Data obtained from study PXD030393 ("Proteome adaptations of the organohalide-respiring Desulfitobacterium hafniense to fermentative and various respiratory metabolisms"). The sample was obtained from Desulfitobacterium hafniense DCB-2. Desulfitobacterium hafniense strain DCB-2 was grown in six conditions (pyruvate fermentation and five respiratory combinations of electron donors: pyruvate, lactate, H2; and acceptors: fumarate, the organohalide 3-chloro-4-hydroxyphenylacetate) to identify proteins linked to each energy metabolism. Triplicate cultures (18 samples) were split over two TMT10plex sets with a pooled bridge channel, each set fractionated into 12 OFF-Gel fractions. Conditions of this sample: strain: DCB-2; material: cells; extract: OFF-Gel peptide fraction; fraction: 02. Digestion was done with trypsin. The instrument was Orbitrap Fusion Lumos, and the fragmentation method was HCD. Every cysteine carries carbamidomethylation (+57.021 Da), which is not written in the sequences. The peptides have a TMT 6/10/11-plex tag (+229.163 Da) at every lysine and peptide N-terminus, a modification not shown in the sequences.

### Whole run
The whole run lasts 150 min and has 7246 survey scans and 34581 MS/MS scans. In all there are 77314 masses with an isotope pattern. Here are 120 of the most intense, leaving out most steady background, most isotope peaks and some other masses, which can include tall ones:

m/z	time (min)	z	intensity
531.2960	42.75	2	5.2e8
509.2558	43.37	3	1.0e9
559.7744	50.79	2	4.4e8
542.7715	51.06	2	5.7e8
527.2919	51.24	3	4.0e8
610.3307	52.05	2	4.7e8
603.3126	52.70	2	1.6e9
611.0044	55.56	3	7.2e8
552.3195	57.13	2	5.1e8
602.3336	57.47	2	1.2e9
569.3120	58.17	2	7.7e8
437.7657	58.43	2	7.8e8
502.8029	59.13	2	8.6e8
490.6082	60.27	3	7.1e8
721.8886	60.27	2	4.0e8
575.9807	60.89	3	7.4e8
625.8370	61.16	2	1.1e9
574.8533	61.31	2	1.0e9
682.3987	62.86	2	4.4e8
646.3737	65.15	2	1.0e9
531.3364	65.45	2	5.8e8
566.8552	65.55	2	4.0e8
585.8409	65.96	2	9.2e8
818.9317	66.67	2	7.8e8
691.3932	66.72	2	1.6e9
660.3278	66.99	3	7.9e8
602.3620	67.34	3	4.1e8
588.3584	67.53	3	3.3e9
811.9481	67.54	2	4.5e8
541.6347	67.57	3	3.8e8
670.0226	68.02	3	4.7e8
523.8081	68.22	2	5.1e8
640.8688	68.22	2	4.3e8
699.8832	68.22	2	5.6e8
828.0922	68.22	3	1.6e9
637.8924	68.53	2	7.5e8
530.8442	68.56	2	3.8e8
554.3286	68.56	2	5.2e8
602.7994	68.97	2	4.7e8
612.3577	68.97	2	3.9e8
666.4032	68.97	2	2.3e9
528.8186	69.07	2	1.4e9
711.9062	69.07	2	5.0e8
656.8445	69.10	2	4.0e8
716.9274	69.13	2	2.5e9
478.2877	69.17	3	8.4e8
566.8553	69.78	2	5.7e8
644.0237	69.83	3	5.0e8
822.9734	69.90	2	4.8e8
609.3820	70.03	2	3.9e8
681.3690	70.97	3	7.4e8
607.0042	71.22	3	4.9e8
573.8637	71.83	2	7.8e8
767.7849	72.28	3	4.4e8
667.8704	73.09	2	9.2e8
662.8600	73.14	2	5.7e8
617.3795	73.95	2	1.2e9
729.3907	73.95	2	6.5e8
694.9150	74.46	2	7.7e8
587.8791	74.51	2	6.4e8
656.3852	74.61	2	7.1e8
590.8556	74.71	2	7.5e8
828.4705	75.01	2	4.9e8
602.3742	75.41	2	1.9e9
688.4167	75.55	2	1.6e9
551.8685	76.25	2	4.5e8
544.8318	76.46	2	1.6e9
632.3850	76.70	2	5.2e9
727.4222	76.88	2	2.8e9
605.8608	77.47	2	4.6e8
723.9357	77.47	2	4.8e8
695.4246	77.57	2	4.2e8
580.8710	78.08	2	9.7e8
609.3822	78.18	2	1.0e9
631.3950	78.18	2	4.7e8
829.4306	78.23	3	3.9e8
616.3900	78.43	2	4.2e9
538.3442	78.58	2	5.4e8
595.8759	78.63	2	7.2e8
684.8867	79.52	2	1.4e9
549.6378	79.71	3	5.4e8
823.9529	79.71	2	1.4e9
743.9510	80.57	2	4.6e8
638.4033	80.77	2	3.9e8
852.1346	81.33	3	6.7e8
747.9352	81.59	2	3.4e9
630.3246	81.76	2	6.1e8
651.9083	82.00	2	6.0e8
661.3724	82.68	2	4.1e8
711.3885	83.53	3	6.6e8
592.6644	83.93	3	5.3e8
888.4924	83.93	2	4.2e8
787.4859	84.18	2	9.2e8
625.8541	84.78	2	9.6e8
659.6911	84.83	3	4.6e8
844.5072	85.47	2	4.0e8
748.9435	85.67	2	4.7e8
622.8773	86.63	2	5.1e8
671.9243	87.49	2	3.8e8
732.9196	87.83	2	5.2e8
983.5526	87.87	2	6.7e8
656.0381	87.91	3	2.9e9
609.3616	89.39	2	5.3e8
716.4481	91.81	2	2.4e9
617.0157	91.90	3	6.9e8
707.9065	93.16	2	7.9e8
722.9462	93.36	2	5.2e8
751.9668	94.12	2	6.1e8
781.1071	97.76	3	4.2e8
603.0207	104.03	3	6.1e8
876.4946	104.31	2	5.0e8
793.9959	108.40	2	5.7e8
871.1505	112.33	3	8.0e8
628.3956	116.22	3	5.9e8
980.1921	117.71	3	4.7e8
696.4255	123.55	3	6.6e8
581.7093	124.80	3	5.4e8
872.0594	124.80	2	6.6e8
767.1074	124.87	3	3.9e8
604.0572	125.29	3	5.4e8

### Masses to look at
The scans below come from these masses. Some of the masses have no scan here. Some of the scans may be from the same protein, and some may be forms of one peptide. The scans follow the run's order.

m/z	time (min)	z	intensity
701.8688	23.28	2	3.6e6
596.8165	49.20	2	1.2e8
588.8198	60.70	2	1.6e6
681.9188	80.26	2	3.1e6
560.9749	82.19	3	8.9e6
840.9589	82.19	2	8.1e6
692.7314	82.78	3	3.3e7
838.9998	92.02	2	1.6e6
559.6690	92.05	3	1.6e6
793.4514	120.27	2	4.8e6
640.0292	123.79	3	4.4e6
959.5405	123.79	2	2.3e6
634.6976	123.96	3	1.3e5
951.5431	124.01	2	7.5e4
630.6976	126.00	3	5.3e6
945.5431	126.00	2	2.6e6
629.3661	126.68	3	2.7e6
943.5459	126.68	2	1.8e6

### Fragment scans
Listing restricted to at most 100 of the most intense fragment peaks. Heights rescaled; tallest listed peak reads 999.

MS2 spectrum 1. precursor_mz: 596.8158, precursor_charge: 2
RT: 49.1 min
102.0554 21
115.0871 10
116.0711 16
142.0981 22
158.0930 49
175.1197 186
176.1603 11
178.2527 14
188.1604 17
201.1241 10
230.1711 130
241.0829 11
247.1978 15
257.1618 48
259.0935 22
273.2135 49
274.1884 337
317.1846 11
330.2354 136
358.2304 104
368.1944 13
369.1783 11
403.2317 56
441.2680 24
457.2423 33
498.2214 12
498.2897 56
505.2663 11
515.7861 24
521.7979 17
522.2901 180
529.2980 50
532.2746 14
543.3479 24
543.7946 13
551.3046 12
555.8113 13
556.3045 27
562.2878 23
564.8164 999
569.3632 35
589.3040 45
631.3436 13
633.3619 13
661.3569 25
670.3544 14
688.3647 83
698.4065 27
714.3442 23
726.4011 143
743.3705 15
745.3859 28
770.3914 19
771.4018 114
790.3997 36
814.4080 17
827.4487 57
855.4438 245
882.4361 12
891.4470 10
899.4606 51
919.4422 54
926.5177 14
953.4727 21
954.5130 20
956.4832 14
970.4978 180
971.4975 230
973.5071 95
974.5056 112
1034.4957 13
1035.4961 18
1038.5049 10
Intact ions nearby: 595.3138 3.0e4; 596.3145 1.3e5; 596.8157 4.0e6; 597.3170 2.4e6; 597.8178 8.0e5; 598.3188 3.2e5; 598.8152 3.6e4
Best hit: QM(ox)GVEEVR (99%)
From: Transcription termination/antitermination protein NusG (nusG, B8G1U9)
Labelled peaks: 102.06 (imm E), 158.09 (y1-17), 175.12 (y1), 230.17 (whole tag), 257.16 (y2-17), 274.19 (y2), 330.24 (a1), 358.23 (b1), 403.23 (y3), 441.27 (b2-64), 498.29 (b3-64), 505.27 (b2), 532.27 (y4), 562.29 (b3), 564.82 (parent-64^2+), 631.34 (y5), 633.36 (a4), 661.36 (b4), 670.35 (y6-18), 688.36 (y6), 726.40 (b5-64), 771.40 (y7-64), 790.40 (b5), 855.44 (b6-64), 891.45 (a6), 919.44 (b6), 954.51 (b7-64)

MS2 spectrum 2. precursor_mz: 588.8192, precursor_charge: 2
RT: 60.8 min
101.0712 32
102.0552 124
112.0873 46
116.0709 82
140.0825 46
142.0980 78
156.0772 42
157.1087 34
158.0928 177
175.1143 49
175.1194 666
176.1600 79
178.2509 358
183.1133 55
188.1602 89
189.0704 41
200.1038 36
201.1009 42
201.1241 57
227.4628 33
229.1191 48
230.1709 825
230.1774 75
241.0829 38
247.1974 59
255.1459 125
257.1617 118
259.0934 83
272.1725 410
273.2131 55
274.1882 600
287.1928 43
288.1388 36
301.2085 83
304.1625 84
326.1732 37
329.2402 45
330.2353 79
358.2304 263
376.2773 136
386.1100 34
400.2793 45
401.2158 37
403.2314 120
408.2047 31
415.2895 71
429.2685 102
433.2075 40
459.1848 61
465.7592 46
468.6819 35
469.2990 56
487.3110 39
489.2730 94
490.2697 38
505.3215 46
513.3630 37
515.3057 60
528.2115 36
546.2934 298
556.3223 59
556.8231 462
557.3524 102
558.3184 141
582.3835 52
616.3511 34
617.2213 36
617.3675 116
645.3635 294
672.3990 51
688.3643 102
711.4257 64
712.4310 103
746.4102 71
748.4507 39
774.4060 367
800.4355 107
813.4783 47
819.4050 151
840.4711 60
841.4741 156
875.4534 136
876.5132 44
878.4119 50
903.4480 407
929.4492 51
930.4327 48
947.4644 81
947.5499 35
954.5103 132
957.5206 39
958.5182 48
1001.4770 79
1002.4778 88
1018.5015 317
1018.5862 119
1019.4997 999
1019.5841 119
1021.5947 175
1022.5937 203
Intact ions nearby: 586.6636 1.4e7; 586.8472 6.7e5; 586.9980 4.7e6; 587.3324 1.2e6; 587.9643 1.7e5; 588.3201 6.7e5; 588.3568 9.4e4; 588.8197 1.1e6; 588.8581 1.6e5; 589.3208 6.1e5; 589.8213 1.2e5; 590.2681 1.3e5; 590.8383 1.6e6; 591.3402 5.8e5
Against scan 1, this peptide measures about 15.99 Da lighter. Recurring here: that scan's b1, y1, y2, y3 and y6. Shifted by that mass: scan 1's b2 to 489.27, b3 to 546.29, b4 to 645.36, b5 to 774.41, b6 to 903.45.
Best hit: QMGVEEVR (99%)
From: Transcription termination/antitermination protein NusG (nusG, B8G1U9)
Labelled peaks: 101.07 (imm Q), 102.06 (imm E), 112.09 (imm R-17), 157.11 (y1-18), 158.09 (y1-17), 175.12 (y1), 230.17 (whole tag), 257.16 (y2-17), 274.19 (y2), 288.14 (internal MGV), 330.24 (a1), 358.23 (b1), 403.23 (y3), 489.27 (b2), 546.29 (b3), 617.37 (a4), 645.36 (b4), 688.36 (y6), 746.41 (a5), 774.41 (b5), 819.41 (y7), 875.45 (a6), 903.45 (b6)

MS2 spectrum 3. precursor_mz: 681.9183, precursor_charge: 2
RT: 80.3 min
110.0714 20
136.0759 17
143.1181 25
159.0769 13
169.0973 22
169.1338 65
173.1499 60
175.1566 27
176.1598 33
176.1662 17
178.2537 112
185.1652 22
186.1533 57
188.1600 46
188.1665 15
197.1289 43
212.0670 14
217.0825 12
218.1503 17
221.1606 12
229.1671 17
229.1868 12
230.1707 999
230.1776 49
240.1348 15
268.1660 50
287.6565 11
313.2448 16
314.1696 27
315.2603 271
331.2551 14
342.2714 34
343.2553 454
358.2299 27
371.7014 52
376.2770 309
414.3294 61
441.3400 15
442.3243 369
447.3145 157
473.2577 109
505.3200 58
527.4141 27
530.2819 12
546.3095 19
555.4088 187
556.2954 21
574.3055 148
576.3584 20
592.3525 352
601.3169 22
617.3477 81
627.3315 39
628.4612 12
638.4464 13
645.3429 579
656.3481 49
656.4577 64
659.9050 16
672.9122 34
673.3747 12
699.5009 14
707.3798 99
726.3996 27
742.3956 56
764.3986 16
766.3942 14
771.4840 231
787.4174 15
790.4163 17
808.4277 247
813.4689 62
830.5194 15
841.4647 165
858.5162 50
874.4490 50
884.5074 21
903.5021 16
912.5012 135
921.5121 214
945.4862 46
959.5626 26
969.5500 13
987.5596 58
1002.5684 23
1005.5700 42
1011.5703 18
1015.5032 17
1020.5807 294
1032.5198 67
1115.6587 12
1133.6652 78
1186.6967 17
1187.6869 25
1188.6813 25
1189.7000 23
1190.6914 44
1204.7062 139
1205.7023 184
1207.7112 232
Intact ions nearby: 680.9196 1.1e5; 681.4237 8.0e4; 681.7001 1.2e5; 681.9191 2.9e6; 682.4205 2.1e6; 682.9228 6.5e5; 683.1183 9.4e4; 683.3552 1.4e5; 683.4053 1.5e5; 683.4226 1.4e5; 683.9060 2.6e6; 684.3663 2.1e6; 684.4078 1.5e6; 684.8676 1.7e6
Best hit: IVLTDSEK (99%)
From: Uncharacterized protein (Dhaf_0837, B8FX14)
Labelled peaks: 217.08 (internal TD), 230.17 (whole tag), 315.26 (a1), 343.26 (b1), 376.28 (y1), 414.33 (a2), 442.32 (b2), 505.32 (y2), 527.41 (a3), 555.41 (b3), 592.35 (y3), 628.46 (a4), 638.45 (b4-18), 656.46 (b4), 672.91 (parent-18^2+), 707.38 (y4), 771.48 (b5), 790.42 (y5-18), 808.43 (y5), 830.52 (a6), 858.52 (b6), 903.50 (y6-18), 921.51 (y6), 959.56 (a7), 969.55 (b7-18), 987.56 (b7), 1002.57 (y7-18), 1020.58 (y7)

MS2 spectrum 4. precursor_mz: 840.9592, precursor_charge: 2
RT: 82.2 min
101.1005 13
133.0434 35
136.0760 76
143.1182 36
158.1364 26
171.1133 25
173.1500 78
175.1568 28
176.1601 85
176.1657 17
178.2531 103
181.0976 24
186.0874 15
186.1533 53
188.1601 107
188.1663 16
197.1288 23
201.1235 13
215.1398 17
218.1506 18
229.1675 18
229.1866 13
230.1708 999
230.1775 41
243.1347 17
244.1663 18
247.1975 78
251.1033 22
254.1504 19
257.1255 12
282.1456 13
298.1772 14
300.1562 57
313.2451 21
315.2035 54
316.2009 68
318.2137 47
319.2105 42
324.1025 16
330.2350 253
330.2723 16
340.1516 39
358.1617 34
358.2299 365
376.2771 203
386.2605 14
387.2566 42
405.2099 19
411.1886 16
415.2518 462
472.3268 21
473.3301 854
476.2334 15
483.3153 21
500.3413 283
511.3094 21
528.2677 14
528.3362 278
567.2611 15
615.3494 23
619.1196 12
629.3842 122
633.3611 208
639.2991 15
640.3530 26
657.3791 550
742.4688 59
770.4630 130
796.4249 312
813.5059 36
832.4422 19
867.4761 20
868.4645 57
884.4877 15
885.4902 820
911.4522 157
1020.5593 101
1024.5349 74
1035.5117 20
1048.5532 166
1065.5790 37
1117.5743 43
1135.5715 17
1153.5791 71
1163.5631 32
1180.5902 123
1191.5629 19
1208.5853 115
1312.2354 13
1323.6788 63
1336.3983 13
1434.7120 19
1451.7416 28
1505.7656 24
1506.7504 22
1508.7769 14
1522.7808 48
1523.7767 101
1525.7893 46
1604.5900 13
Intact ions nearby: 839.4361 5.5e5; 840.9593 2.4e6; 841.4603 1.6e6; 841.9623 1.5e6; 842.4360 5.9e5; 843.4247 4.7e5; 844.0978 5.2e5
Best hit: QGIEIDYCPK (99%)
From: Transcription factor zinc-finger domain-containing protein (Dhaf_1364, B8G2A2)
Labelled peaks: 133.04 (imm C(cam)), 136.08 (imm Y), 143.12 (internal GI-28), 171.11 (internal GI), 215.14 (internal IE-28), 230.17 (whole tag), 243.13 (internal IE), 282.15 (internal GIE-18), 300.16 (internal GIE), 324.10 (internal YC), 330.24 (a1), 340.15 (internal EID-18), 358.16 (internal EID), 358.23 (b1), 376.28 (y1), 387.26 (a2), 415.25 (b2), 473.33 (y2), 500.34 (a3), 511.31 (b3-17), 528.34 (b3), 615.35 (y3-18), 629.38 (a4), 633.36 (y3), 640.35 (b4-17), 657.38 (b4), 742.47 (a5), 770.46 (b5), 796.42 (y4), 832.44 (parent-17^2+), 867.48 (b6-18), 868.46 (b6-17), 885.49 (b6), 911.45 (y5), 1020.56 (a7), 1024.53 (y6), 1048.55 (b7), 1135.57 (y7-18), 1153.58 (y7), 1180.59 (a8), 1191.56 (b8-17), 1208.59 (b8), 1323.68 (y9)

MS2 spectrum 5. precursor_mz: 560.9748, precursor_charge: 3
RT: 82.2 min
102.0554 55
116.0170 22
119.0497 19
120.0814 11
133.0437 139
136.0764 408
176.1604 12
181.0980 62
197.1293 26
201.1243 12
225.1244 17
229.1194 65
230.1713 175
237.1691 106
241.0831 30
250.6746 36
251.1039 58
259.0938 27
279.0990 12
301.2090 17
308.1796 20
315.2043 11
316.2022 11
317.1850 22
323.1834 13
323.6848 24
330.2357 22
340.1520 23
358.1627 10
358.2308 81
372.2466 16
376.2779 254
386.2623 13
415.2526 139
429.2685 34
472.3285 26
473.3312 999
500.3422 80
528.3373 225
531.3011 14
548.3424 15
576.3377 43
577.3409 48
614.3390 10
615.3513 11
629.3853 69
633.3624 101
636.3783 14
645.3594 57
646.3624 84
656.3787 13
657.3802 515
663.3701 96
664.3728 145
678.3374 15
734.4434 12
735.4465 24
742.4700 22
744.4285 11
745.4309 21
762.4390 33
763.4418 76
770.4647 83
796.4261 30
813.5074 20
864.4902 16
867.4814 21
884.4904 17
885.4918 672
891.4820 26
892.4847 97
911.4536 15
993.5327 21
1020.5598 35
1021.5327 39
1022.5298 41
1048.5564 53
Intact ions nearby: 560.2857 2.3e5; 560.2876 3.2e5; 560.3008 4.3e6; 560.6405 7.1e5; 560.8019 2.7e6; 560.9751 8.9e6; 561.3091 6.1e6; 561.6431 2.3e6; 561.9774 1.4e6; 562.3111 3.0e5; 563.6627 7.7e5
Same neutral mass as scan 4, in a different charge state and at about the same time. The peaks in common include that scan's b5, b6, b7, y1, y2, y3, y4 and y5.
Best hit: QGIEIDYCPK (99%)
From: Transcription factor zinc-finger domain-containing protein (Dhaf_1364, B8G2A2)
Labelled peaks: 102.06 (imm E), 133.04 (imm C(cam)), 136.08 (imm Y), 201.12 (internal ID-28), 229.12 (internal ID), 230.17 (whole tag), 237.17 (y2^2+), 251.10 (internal DY-28), 279.10 (internal DY), 317.19 (y3^2+), 330.24 (a1), 340.15 (internal EID-18), 358.16 (internal EID), 358.23 (b1), 376.28 (y1), 415.25 (b2), 473.33 (y2), 500.34 (a3), 528.34 (b3), 615.35 (y3-18), 629.39 (a4), 633.36 (y3), 657.38 (b4), 742.47 (a5), 770.46 (b5), 796.43 (y4), 867.48 (b6-18), 885.49 (b6), 911.45 (y5), 1020.56 (a7), 1048.56 (b7)

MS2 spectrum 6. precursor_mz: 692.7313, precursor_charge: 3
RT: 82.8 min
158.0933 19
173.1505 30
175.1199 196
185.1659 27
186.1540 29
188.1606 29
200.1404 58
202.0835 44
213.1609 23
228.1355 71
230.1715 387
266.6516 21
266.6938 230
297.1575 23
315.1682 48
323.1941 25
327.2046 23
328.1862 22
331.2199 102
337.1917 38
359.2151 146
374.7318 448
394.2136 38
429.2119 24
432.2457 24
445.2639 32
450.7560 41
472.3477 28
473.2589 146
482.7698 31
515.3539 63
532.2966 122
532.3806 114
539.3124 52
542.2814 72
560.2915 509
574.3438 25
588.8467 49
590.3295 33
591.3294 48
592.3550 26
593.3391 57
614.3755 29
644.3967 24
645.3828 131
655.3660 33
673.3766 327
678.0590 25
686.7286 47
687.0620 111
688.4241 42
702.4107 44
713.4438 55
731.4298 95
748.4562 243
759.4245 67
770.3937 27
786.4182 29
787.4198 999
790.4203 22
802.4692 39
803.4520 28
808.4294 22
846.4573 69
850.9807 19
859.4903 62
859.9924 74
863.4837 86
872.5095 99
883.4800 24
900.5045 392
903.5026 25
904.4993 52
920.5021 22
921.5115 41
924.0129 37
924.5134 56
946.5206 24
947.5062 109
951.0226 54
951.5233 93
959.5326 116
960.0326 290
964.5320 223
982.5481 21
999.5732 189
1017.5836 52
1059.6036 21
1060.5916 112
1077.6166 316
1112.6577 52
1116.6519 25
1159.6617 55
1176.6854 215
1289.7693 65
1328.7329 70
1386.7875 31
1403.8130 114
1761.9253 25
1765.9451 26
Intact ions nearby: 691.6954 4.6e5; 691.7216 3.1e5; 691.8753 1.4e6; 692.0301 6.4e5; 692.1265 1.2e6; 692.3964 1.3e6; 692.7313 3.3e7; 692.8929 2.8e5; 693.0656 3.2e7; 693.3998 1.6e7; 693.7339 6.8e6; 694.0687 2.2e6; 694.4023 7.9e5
Best hit: ENSINIVLTDSEKR (99%)
From: Uncharacterized protein (Dhaf_0837, B8FX14)
Labelled peaks: 158.09 (y1-17), 175.12 (y1), 185.17 (internal IV-28), 200.14 (internal IN-28), 202.08 (internal NS), 213.16 (internal IV), 228.14 (internal IN), 230.17 (whole tag), 266.69 (y2^2+), 297.16 (internal NSI-18), 315.17 (internal NSI), 327.20 (internal NIV), 359.22 (b1), 374.73 (y4^2+), 429.21 (internal NSIN), 432.25 (y5^2+), 445.26 (a2), 473.26 (b2), 482.77 (y6^2+), 515.35 (y2-17), 532.30 (a3), 532.38 (y2), 539.31 (y7^2+), 542.28 (b3-18), 560.29 (b3), 574.34 (internal SEK), 588.85 (y8^2+), 644.40 (y3-17), 645.38 (y9^2+), 655.37 (b4-18), 673.38 (b4), 686.73 (parent-18^3+), 687.06 (parent-17^3+), 702.41 (y10^2+), 731.43 (y4-17), 748.46 (y4), 759.42 (a5), 770.39 (b5-17), 787.42 (b5), 802.47 (y12^2+), 846.46 (y5-17), 850.98 (y13-17^2+), 859.49 (y13^2+), 859.99 (y13^2+ 13C), 863.48 (y5), 872.51 (a6), 883.48 (b6-17), 900.50 (b6), 946.52 (y6-18), 947.51 (y6-17), 964.53 (y6), 982.55 (b7-17), 999.57 (b7), 1059.60 (y7-18), 1060.59 (y7-17), 1077.62 (y7), 1112.66 (b8), 1159.66 (y8-17), 1176.69 (y8), 1289.77 (y9), 1328.73 (b10), 1386.79 (y10-17), 1403.81 (y10)

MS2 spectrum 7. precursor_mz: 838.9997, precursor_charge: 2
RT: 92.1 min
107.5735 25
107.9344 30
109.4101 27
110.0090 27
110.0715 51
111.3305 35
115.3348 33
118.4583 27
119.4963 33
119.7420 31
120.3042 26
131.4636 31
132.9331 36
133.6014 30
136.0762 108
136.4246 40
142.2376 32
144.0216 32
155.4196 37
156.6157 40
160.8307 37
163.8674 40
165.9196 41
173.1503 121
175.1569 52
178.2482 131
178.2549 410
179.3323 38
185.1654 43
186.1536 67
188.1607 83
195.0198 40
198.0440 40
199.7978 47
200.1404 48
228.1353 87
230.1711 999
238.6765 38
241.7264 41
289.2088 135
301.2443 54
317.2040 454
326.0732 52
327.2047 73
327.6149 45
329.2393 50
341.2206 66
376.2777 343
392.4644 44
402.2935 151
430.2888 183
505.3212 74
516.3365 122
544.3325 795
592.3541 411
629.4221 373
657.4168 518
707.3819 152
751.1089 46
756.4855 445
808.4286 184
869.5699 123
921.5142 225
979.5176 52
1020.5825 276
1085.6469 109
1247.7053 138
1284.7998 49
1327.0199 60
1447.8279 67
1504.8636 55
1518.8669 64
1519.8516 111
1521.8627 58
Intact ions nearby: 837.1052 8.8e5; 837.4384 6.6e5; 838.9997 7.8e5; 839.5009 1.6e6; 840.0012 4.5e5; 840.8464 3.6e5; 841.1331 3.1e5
Against scan 3, this peptide measures about 314.16 Da heavier. The peaks in common include scan 3's y1, y2, y3, y4, y5, y6 and y7. Shifted by that mass: scan 3's b1 to 657.42 (b4 here), b2 to 756.49 (b5 here), b3 to 869.57 (b6 here), b5 to 1085.65 (b8 here).
Best hit: SINIVLTDSEK (99%)
From: Uncharacterized protein (Dhaf_0837, B8FX14)
Labelled peaks: 200.14 (internal IN-28), 228.14 (internal IN), 230.17 (whole tag), 289.21 (a1), 317.20 (b1), 327.20 (internal NIV), 341.22 (internal INI), 376.28 (y1), 402.29 (a2), 430.29 (b2), 505.32 (y2), 516.34 (a3), 544.33 (b3), 592.35 (y3), 629.42 (a4), 657.42 (b4), 707.38 (y4), 756.49 (b5), 808.43 (y5), 869.57 (b6), 921.51 (y6), 1020.58 (y7), 1085.65 (b8), 1247.71 (y9)

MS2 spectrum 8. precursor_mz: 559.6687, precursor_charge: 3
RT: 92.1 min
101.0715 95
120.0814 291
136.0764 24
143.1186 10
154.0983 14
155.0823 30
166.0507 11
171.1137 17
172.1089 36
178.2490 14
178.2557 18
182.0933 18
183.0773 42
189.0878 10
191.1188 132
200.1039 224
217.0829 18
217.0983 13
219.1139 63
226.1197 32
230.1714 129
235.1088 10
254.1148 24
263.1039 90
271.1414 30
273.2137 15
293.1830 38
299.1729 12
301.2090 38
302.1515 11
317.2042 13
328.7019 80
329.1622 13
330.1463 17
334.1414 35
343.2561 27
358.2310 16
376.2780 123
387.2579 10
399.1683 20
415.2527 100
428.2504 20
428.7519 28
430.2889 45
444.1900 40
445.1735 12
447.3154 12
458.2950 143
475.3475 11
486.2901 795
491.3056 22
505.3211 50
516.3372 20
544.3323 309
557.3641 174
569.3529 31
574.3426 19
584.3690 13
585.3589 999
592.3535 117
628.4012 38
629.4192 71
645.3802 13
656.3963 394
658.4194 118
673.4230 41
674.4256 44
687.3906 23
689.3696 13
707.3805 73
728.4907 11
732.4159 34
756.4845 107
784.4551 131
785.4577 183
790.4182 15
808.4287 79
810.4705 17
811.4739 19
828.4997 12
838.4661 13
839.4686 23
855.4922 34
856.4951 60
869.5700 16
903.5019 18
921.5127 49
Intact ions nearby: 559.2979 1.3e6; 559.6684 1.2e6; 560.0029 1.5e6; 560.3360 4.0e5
The same neutral mass as scan 7, in a different charge state and at about the same time. Recurring here: scan 7's b5, b6, y1, y2, y3, y4, y5 and y6.
Best hit: SINIVLTDSEK (99%)
From: Uncharacterized protein (Dhaf_0837, B8FX14)
Labelled peaks: 230.17 (whole tag), 317.20 (b1), 376.28 (y1), 430.29 (b2), 505.32 (y2), 516.34 (a3), 544.33 (b3), 574.34 (y3-18), 592.35 (y3), 689.37 (y4-18), 707.38 (y4), 728.49 (a5), 756.48 (b5), 790.42 (y5-18), 808.43 (y5), 869.57 (b6), 903.50 (y6-18), 921.51 (y6)

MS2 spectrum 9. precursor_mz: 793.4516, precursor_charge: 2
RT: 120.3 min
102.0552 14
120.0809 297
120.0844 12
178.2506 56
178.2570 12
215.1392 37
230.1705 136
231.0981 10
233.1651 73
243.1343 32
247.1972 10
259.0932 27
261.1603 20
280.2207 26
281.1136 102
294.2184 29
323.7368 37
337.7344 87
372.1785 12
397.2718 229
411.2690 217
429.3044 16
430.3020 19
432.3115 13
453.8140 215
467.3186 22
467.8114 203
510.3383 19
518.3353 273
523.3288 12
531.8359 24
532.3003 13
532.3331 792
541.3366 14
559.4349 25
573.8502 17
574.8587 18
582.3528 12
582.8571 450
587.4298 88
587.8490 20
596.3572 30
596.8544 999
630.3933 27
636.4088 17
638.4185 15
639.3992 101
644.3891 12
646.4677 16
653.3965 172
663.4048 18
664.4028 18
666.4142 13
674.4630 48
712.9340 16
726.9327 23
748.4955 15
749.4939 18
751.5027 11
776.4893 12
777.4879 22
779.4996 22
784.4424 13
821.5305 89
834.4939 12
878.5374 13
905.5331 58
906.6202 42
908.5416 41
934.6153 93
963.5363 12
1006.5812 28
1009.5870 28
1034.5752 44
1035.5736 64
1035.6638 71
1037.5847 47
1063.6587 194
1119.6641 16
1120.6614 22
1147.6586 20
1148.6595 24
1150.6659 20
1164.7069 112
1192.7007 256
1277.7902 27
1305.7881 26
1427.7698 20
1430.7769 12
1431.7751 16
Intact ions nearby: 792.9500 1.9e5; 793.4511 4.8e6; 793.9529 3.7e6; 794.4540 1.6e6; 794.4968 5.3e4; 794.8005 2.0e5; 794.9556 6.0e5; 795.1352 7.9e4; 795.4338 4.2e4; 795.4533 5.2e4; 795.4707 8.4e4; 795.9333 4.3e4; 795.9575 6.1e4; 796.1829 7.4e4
Best hit: KSFLEELFD (99%)
From: Transcription factor zinc-finger domain-containing protein (Dhaf_1364, B8G2A2)
Labelled peaks: 102.06 (imm E), 120.08 (imm F), 215.14 (internal LE-28), 230.17 (whole tag), 231.10 (internal EE-28), 233.17 (internal FL-28), 243.13 (internal LE), 259.09 (internal EE), 261.16 (internal FL), 281.11 (y2), 372.18 (internal LEE), 467.81 (b4^2+), 523.33 (b5-18^2+), 532.33 (b5^2+), 559.43 (a1), 587.43 (b1), 587.85 (b6-18^2+), 596.85 (b6^2+), 644.39 (b7-18^2+), 646.47 (a2), 653.40 (b7^2+), 674.46 (b2), 726.93 (b8^2+), 784.44 (parent-18^2+), 821.53 (b3), 906.62 (a4), 934.62 (b4), 1035.66 (a5), 1063.66 (b5), 1164.71 (a6), 1192.70 (b6), 1277.79 (a7), 1305.79 (b7)

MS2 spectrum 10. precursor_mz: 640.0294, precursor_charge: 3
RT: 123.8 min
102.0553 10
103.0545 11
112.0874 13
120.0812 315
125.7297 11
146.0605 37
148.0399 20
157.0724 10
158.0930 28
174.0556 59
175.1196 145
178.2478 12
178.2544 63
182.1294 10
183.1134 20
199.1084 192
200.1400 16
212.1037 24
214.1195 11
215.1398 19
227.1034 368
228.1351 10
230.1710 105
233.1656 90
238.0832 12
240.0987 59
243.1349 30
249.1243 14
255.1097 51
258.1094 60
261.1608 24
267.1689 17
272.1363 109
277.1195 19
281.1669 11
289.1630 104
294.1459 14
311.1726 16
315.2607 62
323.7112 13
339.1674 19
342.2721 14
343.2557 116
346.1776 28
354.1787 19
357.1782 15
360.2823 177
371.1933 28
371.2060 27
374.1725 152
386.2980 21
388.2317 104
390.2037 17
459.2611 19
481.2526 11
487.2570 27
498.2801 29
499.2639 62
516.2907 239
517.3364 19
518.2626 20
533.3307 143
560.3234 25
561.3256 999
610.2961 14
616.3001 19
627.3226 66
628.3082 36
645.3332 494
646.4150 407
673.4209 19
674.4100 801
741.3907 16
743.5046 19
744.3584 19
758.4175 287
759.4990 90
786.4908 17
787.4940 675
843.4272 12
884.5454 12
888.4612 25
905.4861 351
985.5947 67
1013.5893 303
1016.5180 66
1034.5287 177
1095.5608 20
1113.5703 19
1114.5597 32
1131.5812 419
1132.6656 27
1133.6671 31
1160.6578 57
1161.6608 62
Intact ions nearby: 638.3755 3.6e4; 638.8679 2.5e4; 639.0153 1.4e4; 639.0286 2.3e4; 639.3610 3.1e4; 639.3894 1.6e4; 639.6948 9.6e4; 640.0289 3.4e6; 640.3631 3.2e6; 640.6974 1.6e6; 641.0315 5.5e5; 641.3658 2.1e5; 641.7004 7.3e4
Best hit: IW(diox)ILPEFIEQVNR (90%)
From: Uncharacterized protein (Dhaf_0837, B8FX14)
Labelled peaks: 102.06 (imm E), 112.09 (imm R-17), 120.08 (imm F), 158.09 (y1-17), 175.12 (y1), 199.11 (internal PE-28), 200.14 (internal QV-28), 214.12 (internal VN), 215.14 (internal IE-28), 227.10 (internal PE), 228.14 (internal QV), 230.17 (whole tag), 233.17 (internal FI-28), 240.10 (internal EQ-18), 243.13 (internal IE), 249.12 (internal EF-28), 258.11 (internal EQ), 261.16 (internal FI), 272.14 (y2-17), 277.12 (internal EF), 289.16 (y2), 315.26 (a1), 339.17 (internal EQV-18), 343.26 (b1), 357.18 (internal EQV), 371.19 (internal IEQ), 371.21 (y3-17), 374.17 (internal PEF), 388.23 (y3), 390.20 (internal EFI), 487.26 (internal LPEF), 498.28 (y4-18), 499.26 (y4-17), 516.29 (y4), 518.26 (internal FIEQ), 533.33 (a2), 561.33 (b2), 616.30 (internal PEFIE), 627.32 (y5-18), 628.31 (y5-17), 645.33 (y5), 646.42 (a3), 674.41 (b3), 741.39 (y6-17), 744.36 (internal PEFIEQ), 758.42 (y6), 759.50 (a4), 787.49 (b4), 884.55 (b5), 888.46 (y7-17), 905.49 (y7), 985.59 (a6), 1013.59 (b6), 1016.52 (y8-18), 1034.53 (y8), 1113.57 (y9-18), 1114.56 (y9-17), 1131.58 (y9), 1132.67 (a7), 1133.67 (a7 13C), 1160.66 (b7), 1161.66 (b7 13C)

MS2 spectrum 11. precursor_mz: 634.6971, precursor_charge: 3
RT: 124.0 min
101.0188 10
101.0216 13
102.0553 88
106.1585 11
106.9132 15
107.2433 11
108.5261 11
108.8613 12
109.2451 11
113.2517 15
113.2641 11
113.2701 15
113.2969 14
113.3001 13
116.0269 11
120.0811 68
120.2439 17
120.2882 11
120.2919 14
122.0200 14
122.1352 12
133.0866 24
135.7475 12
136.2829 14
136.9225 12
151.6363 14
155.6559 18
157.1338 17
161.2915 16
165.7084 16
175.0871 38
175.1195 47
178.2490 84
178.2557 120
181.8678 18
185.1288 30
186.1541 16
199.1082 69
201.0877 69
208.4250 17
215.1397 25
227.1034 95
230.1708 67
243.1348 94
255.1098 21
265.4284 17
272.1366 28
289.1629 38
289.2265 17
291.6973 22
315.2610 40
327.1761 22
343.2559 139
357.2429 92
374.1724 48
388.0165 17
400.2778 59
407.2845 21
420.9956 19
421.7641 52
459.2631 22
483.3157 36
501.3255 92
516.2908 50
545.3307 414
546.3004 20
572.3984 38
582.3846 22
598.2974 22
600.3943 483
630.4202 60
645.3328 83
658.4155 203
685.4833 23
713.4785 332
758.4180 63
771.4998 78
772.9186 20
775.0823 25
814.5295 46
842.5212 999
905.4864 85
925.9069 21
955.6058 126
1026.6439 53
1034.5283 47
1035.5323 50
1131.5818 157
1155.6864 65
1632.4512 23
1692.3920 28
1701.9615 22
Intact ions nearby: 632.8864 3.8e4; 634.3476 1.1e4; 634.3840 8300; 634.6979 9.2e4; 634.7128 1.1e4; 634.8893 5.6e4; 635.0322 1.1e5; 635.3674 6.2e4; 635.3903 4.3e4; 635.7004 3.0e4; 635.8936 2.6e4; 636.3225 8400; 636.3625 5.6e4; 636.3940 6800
Relative to scan 10, the neutral mass is about 16.00 Da lighter. The peaks in common include scan 10's y1, y2, y4, y5, y6, y7, y8 and y9. Shifted by that mass: scan 10's b2 to 545.33, b3 to 658.42, b4 to 771.50.
Best hit: IW(ox)ILPEFIEQVNR (90%)
From: Uncharacterized protein (Dhaf_0837, B8FX14)
Labelled peaks: 102.06 (imm E), 120.08 (imm F), 175.12 (y1), 230.17 (whole tag), 272.14 (y2-17), 289.16 (y2), 315.26 (a1), 343.26 (b1), 374.17 (internal PEF), 516.29 (y4), 545.33 (b2), 630.42 (a3), 645.33 (y5), 658.42 (b3), 758.42 (y6), 771.50 (b4), 905.49 (y7), 1034.53 (y8), 1035.53 (y8 13C), 1131.58 (y9)

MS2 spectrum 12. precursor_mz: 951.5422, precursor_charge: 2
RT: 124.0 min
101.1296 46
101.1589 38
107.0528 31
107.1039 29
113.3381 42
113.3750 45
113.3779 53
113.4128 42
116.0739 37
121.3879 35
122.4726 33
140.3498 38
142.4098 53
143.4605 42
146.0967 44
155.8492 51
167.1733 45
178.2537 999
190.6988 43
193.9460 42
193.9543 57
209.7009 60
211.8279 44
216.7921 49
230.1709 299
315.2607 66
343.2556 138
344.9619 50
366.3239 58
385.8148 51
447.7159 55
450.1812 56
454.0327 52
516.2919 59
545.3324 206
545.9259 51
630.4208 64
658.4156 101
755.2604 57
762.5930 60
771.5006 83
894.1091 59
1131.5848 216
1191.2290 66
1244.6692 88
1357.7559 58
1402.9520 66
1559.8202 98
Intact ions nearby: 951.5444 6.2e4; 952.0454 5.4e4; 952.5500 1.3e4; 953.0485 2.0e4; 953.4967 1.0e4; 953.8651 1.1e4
Best hit: IW(ox)ILPEFIEQVNR (40%)
From: Uncharacterized protein (Dhaf_0837, B8FX14), if the peptide is right
Labelled peaks: 230.17 (whole tag), 315.26 (a1), 343.26 (b1), 516.29 (y4), 545.33 (b2), 630.42 (a3), 658.42 (b3), 771.50 (b4), 1131.58 (y9), 1244.67 (y10), 1357.76 (y11), 1559.82 (y12)

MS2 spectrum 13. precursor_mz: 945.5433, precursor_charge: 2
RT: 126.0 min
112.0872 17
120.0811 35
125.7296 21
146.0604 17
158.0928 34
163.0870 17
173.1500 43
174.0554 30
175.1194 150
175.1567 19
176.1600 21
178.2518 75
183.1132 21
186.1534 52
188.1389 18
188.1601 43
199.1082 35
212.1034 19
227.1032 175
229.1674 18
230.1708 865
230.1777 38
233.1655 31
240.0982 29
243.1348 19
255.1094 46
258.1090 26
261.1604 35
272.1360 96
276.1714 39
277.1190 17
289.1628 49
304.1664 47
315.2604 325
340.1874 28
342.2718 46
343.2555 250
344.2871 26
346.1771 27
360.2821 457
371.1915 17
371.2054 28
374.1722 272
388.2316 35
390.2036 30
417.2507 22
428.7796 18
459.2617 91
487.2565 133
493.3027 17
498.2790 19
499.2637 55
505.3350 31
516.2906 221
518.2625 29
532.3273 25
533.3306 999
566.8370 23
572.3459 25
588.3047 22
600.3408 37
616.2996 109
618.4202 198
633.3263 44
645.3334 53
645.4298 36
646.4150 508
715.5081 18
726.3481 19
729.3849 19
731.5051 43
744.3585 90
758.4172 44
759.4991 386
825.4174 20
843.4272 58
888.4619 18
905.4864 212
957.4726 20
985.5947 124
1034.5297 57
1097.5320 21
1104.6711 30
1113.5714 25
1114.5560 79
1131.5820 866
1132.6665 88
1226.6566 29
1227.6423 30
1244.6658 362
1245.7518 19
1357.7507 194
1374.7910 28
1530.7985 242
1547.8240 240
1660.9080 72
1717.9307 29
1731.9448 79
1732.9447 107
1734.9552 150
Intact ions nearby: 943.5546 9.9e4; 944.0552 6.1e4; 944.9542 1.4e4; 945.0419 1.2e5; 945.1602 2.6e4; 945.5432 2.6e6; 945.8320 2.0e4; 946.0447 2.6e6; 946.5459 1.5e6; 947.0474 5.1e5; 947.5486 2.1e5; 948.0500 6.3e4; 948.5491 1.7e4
Against scan 11, the neutral mass is about 12.00 Da lighter. The peaks in common include scan 11's y1, y2, y4, y5, y6, y7, y8 and y9. Shifted by that mass: scan 11's b2 to 533.33, b3 to 646.42, b4 to 759.50.
Best hit: IW(kyn)ILPEFIEQVNR (90%)
From: Uncharacterized protein (Dhaf_0837, B8FX14)
Labelled peaks: 112.09 (imm R-17), 120.08 (imm F), 158.09 (y1-17), 175.12 (y1), 199.11 (internal PE-28), 227.10 (internal PE), 230.17 (whole tag), 233.17 (internal FI-28), 240.10 (internal EQ-18), 243.13 (internal IE), 258.11 (internal EQ), 261.16 (internal FI), 272.14 (y2-17), 276.17 (internal W(kyn)I-28), 277.12 (internal EF), 289.16 (y2), 304.17 (internal W(kyn)I), 315.26 (a1), 340.19 (internal LPE), 343.26 (b1), 371.19 (internal IEQ), 371.21 (y3-17), 374.17 (internal PEF), 388.23 (y3), 390.20 (internal EFI), 417.25 (internal W(kyn)IL), 487.26 (internal LPEF), 498.28 (y4-18), 499.26 (y4-17), 505.34 (a2), 516.29 (y4), 518.26 (internal FIEQ), 533.33 (b2), 616.30 (internal PEFIE), 618.42 (a3), 645.33 (y5), 646.42 (b3), 731.51 (a4), 744.36 (internal PEFIEQ), 758.42 (y6), 759.50 (b4), 888.46 (y7-17), 905.49 (y7), 985.59 (b6), 1034.53 (y8), 1104.67 (a7), 1113.57 (y9-18), 1114.56 (y9-17), 1131.58 (y9), 1132.67 (b7), 1226.66 (y10-18), 1227.64 (y10-17), 1244.67 (y10), 1245.75 (b8), 1357.75 (y11), 1374.79 (b9), 1530.80 (y12-17), 1547.82 (y12)

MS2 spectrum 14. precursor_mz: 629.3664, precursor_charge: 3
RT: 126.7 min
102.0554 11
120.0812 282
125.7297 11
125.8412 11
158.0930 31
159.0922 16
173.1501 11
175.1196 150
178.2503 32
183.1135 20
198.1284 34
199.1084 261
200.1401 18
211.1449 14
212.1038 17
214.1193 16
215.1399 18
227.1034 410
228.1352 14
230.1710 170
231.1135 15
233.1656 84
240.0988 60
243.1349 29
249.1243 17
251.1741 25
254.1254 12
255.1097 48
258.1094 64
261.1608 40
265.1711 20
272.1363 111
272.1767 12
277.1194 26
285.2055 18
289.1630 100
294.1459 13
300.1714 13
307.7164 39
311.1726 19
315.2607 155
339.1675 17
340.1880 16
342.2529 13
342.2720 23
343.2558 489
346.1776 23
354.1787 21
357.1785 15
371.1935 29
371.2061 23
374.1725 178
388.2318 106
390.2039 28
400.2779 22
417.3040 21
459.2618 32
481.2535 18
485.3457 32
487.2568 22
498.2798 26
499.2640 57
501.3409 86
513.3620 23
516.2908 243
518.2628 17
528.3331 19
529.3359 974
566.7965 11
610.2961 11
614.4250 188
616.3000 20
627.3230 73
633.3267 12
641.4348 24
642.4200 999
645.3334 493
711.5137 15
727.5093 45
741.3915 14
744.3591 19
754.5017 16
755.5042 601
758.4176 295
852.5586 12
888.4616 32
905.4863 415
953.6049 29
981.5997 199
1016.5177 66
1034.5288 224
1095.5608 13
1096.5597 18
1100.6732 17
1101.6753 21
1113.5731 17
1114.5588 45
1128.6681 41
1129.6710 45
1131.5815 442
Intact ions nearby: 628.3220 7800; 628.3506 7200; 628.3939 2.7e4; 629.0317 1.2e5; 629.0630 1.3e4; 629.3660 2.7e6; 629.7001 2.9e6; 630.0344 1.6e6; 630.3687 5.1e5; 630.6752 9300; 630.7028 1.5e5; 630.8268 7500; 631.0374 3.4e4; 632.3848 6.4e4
Relative to scan 13, this peptide measures about 3.99 Da lighter. The peaks in common include that scan's y2, y3, y4, y5, y6, y7, y8 and y9. Shifted by that mass: scan 13's b2 to 529.34, b3 to 642.42, b4 to 755.50, b6 to 981.60, b7 to 1128.67.
Best hit: IWILPEFIEQVNR (99%)
From: Uncharacterized protein (Dhaf_0837, B8FX14)
Labelled peaks: 102.06 (imm E), 120.08 (imm F), 158.09 (y1-17), 159.09 (imm W), 175.12 (y1), 199.11 (internal PE-28), 200.14 (internal QV-28), 211.14 (internal LP), 214.12 (internal VN), 215.14 (internal IE-28), 227.10 (internal PE), 228.14 (internal QV), 230.17 (whole tag), 233.17 (internal FI-28), 240.10 (internal EQ-18), 243.13 (internal IE), 249.12 (internal EF-28), 258.11 (internal EQ), 261.16 (internal FI), 272.14 (y2-17), 272.18 (internal WI-28), 277.12 (internal EF), 289.16 (y2), 300.17 (internal WI), 315.26 (a1), 339.17 (internal EQV-18), 340.19 (internal LPE), 343.26 (b1), 357.18 (internal EQV), 371.19 (internal IEQ), 371.21 (y3-17), 374.17 (internal PEF), 388.23 (y3), 390.20 (internal EFI), 487.26 (internal LPEF), 498.28 (y4-18), 499.26 (y4-17), 501.34 (a2), 516.29 (y4), 518.26 (internal FIEQ), 529.34 (b2), 614.43 (a3), 616.30 (internal PEFIE), 627.32 (y5-18), 642.42 (b3), 645.33 (y5), 727.51 (a4), 741.39 (y6-17), 744.36 (internal PEFIEQ), 755.50 (b4), 758.42 (y6), 852.56 (b5), 888.46 (y7-17), 905.49 (y7), 953.60 (a6), 981.60 (b6), 1016.52 (y8-18), 1034.53 (y8), 1100.67 (a7), 1101.68 (a7 13C), 1113.57 (y9-18), 1114.56 (y9-17), 1128.67 (b7), 1129.67 (b7 13C), 1131.58 (y9)

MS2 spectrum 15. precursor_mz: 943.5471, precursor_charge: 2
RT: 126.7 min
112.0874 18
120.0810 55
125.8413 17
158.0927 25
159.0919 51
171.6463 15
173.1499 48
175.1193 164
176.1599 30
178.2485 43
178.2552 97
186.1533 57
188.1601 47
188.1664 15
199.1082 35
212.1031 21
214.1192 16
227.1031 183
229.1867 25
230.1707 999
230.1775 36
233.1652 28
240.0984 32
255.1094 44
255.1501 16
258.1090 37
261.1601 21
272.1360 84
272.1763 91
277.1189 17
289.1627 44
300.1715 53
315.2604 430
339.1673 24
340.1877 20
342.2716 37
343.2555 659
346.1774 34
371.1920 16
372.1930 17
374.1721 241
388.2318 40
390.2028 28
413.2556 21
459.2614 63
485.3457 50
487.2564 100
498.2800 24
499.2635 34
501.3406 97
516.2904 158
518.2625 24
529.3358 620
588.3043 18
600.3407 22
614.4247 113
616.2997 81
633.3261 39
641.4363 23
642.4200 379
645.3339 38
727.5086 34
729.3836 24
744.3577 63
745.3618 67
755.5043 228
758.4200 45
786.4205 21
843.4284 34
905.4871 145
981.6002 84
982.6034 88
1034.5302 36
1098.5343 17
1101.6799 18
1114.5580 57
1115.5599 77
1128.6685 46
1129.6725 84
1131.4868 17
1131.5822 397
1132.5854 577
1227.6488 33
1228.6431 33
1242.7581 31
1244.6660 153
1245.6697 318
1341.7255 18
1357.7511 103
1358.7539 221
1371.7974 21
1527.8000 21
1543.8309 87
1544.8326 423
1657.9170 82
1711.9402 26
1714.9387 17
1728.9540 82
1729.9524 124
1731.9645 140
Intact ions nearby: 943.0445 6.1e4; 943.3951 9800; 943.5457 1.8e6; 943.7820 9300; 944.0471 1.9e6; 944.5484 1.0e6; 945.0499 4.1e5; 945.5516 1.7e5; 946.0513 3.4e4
The same neutral mass as scan 14, in a different charge state and at about the same time. Recurring here: scan 14's y2, y3, y4, y5, y6, y7, y8 and y9.
Best hit: IWILPEFIEQVNR (99%)
From: Uncharacterized protein (Dhaf_0837, B8FX14)
Labelled peaks: 112.09 (imm R-17), 120.08 (imm F), 158.09 (y1-17), 159.09 (imm W), 175.12 (y1), 199.11 (internal PE-28), 214.12 (internal VN), 227.10 (internal PE), 230.17 (whole tag), 233.17 (internal FI-28), 240.10 (internal EQ-18), 258.11 (internal EQ), 261.16 (internal FI), 272.14 (y2-17), 272.18 (internal WI-28), 277.12 (internal EF), 289.16 (y2), 300.17 (internal WI), 315.26 (a1), 340.19 (internal LPE), 343.26 (b1), 371.19 (internal IEQ), 372.19 (internal EFI-18), 374.17 (internal PEF), 388.23 (y3), 390.20 (internal EFI), 413.26 (internal WIL), 487.26 (internal LPEF), 498.28 (y4-18), 499.26 (y4-17), 501.34 (a2), 516.29 (y4), 518.26 (internal FIEQ), 529.34 (b2), 614.42 (a3), 616.30 (internal PEFIE), 642.42 (b3), 645.33 (y5), 727.51 (a4), 744.36 (internal PEFIEQ), 755.50 (b4), 758.42 (y6), 905.49 (y7), 981.60 (b6), 982.60 (b6 13C), 1034.53 (y8), 1114.56 (y9-17), 1115.56 (y9-17 13C), 1128.67 (b7), 1131.58 (y9), 1227.65 (y10-17), 1228.64 (y10-17 13C), 1244.67 (y10), 1357.75 (y11), 1543.83 (y12)

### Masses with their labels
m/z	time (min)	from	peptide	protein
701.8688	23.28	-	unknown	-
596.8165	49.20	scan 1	QM(ox)GVEEVR	nusG
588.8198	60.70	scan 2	QMGVEEVR	nusG
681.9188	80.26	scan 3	IVLTDSEK	Uncharacterized protein (B8FX14)
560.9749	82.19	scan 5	QGIEIDYCPK	Transcription factor zinc-finger domain-containing protein (B8G2A2)
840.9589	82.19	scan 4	QGIEIDYCPK	Transcription factor zinc-finger domain-containing protein (B8G2A2)
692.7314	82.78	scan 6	ENSINIVLTDSEKR	Uncharacterized protein (B8FX14)
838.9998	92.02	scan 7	SINIVLTDSEK	Uncharacterized protein (B8FX14)
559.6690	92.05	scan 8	SINIVLTDSEK	Uncharacterized protein (B8FX14)
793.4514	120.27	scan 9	KSFLEELFD	Transcription factor zinc-finger domain-containing protein (B8G2A2)
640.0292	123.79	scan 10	IW(diox)ILPEFIEQVNR	Uncharacterized protein (B8FX14)
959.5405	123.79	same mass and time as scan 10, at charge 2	IW(diox)ILPEFIEQVNR	Uncharacterized protein (B8FX14)
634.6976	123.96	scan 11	IW(ox)ILPEFIEQVNR	Uncharacterized protein (B8FX14)
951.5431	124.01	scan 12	IW(ox)ILPEFIEQVNR (only a guess)	Uncharacterized protein (B8FX14), if the peptide is right
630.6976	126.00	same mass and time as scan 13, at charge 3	IW(kyn)ILPEFIEQVNR	Uncharacterized protein (B8FX14)
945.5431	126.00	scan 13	IW(kyn)ILPEFIEQVNR	Uncharacterized protein (B8FX14)
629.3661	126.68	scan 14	IWILPEFIEQVNR	Uncharacterized protein (B8FX14)
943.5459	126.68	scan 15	IWILPEFIEQVNR	Uncharacterized protein (B8FX14)

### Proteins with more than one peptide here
- Scans 3, 6, 7, 8, 10, 11, 13, 14 and 15: 4 peptides of Uncharacterized protein (Dhaf_0837, B8FX14). These scans cover residues 42-55 and 129-141 of its 234 residues. Scan 12 may belong here too.
- Scans 4, 5 and 9: 2 peptides of Transcription factor zinc-finger domain-containing protein (Dhaf_1364, B8G2A2). These scans cover residues 16-25 and 97-105 of its 105 residues.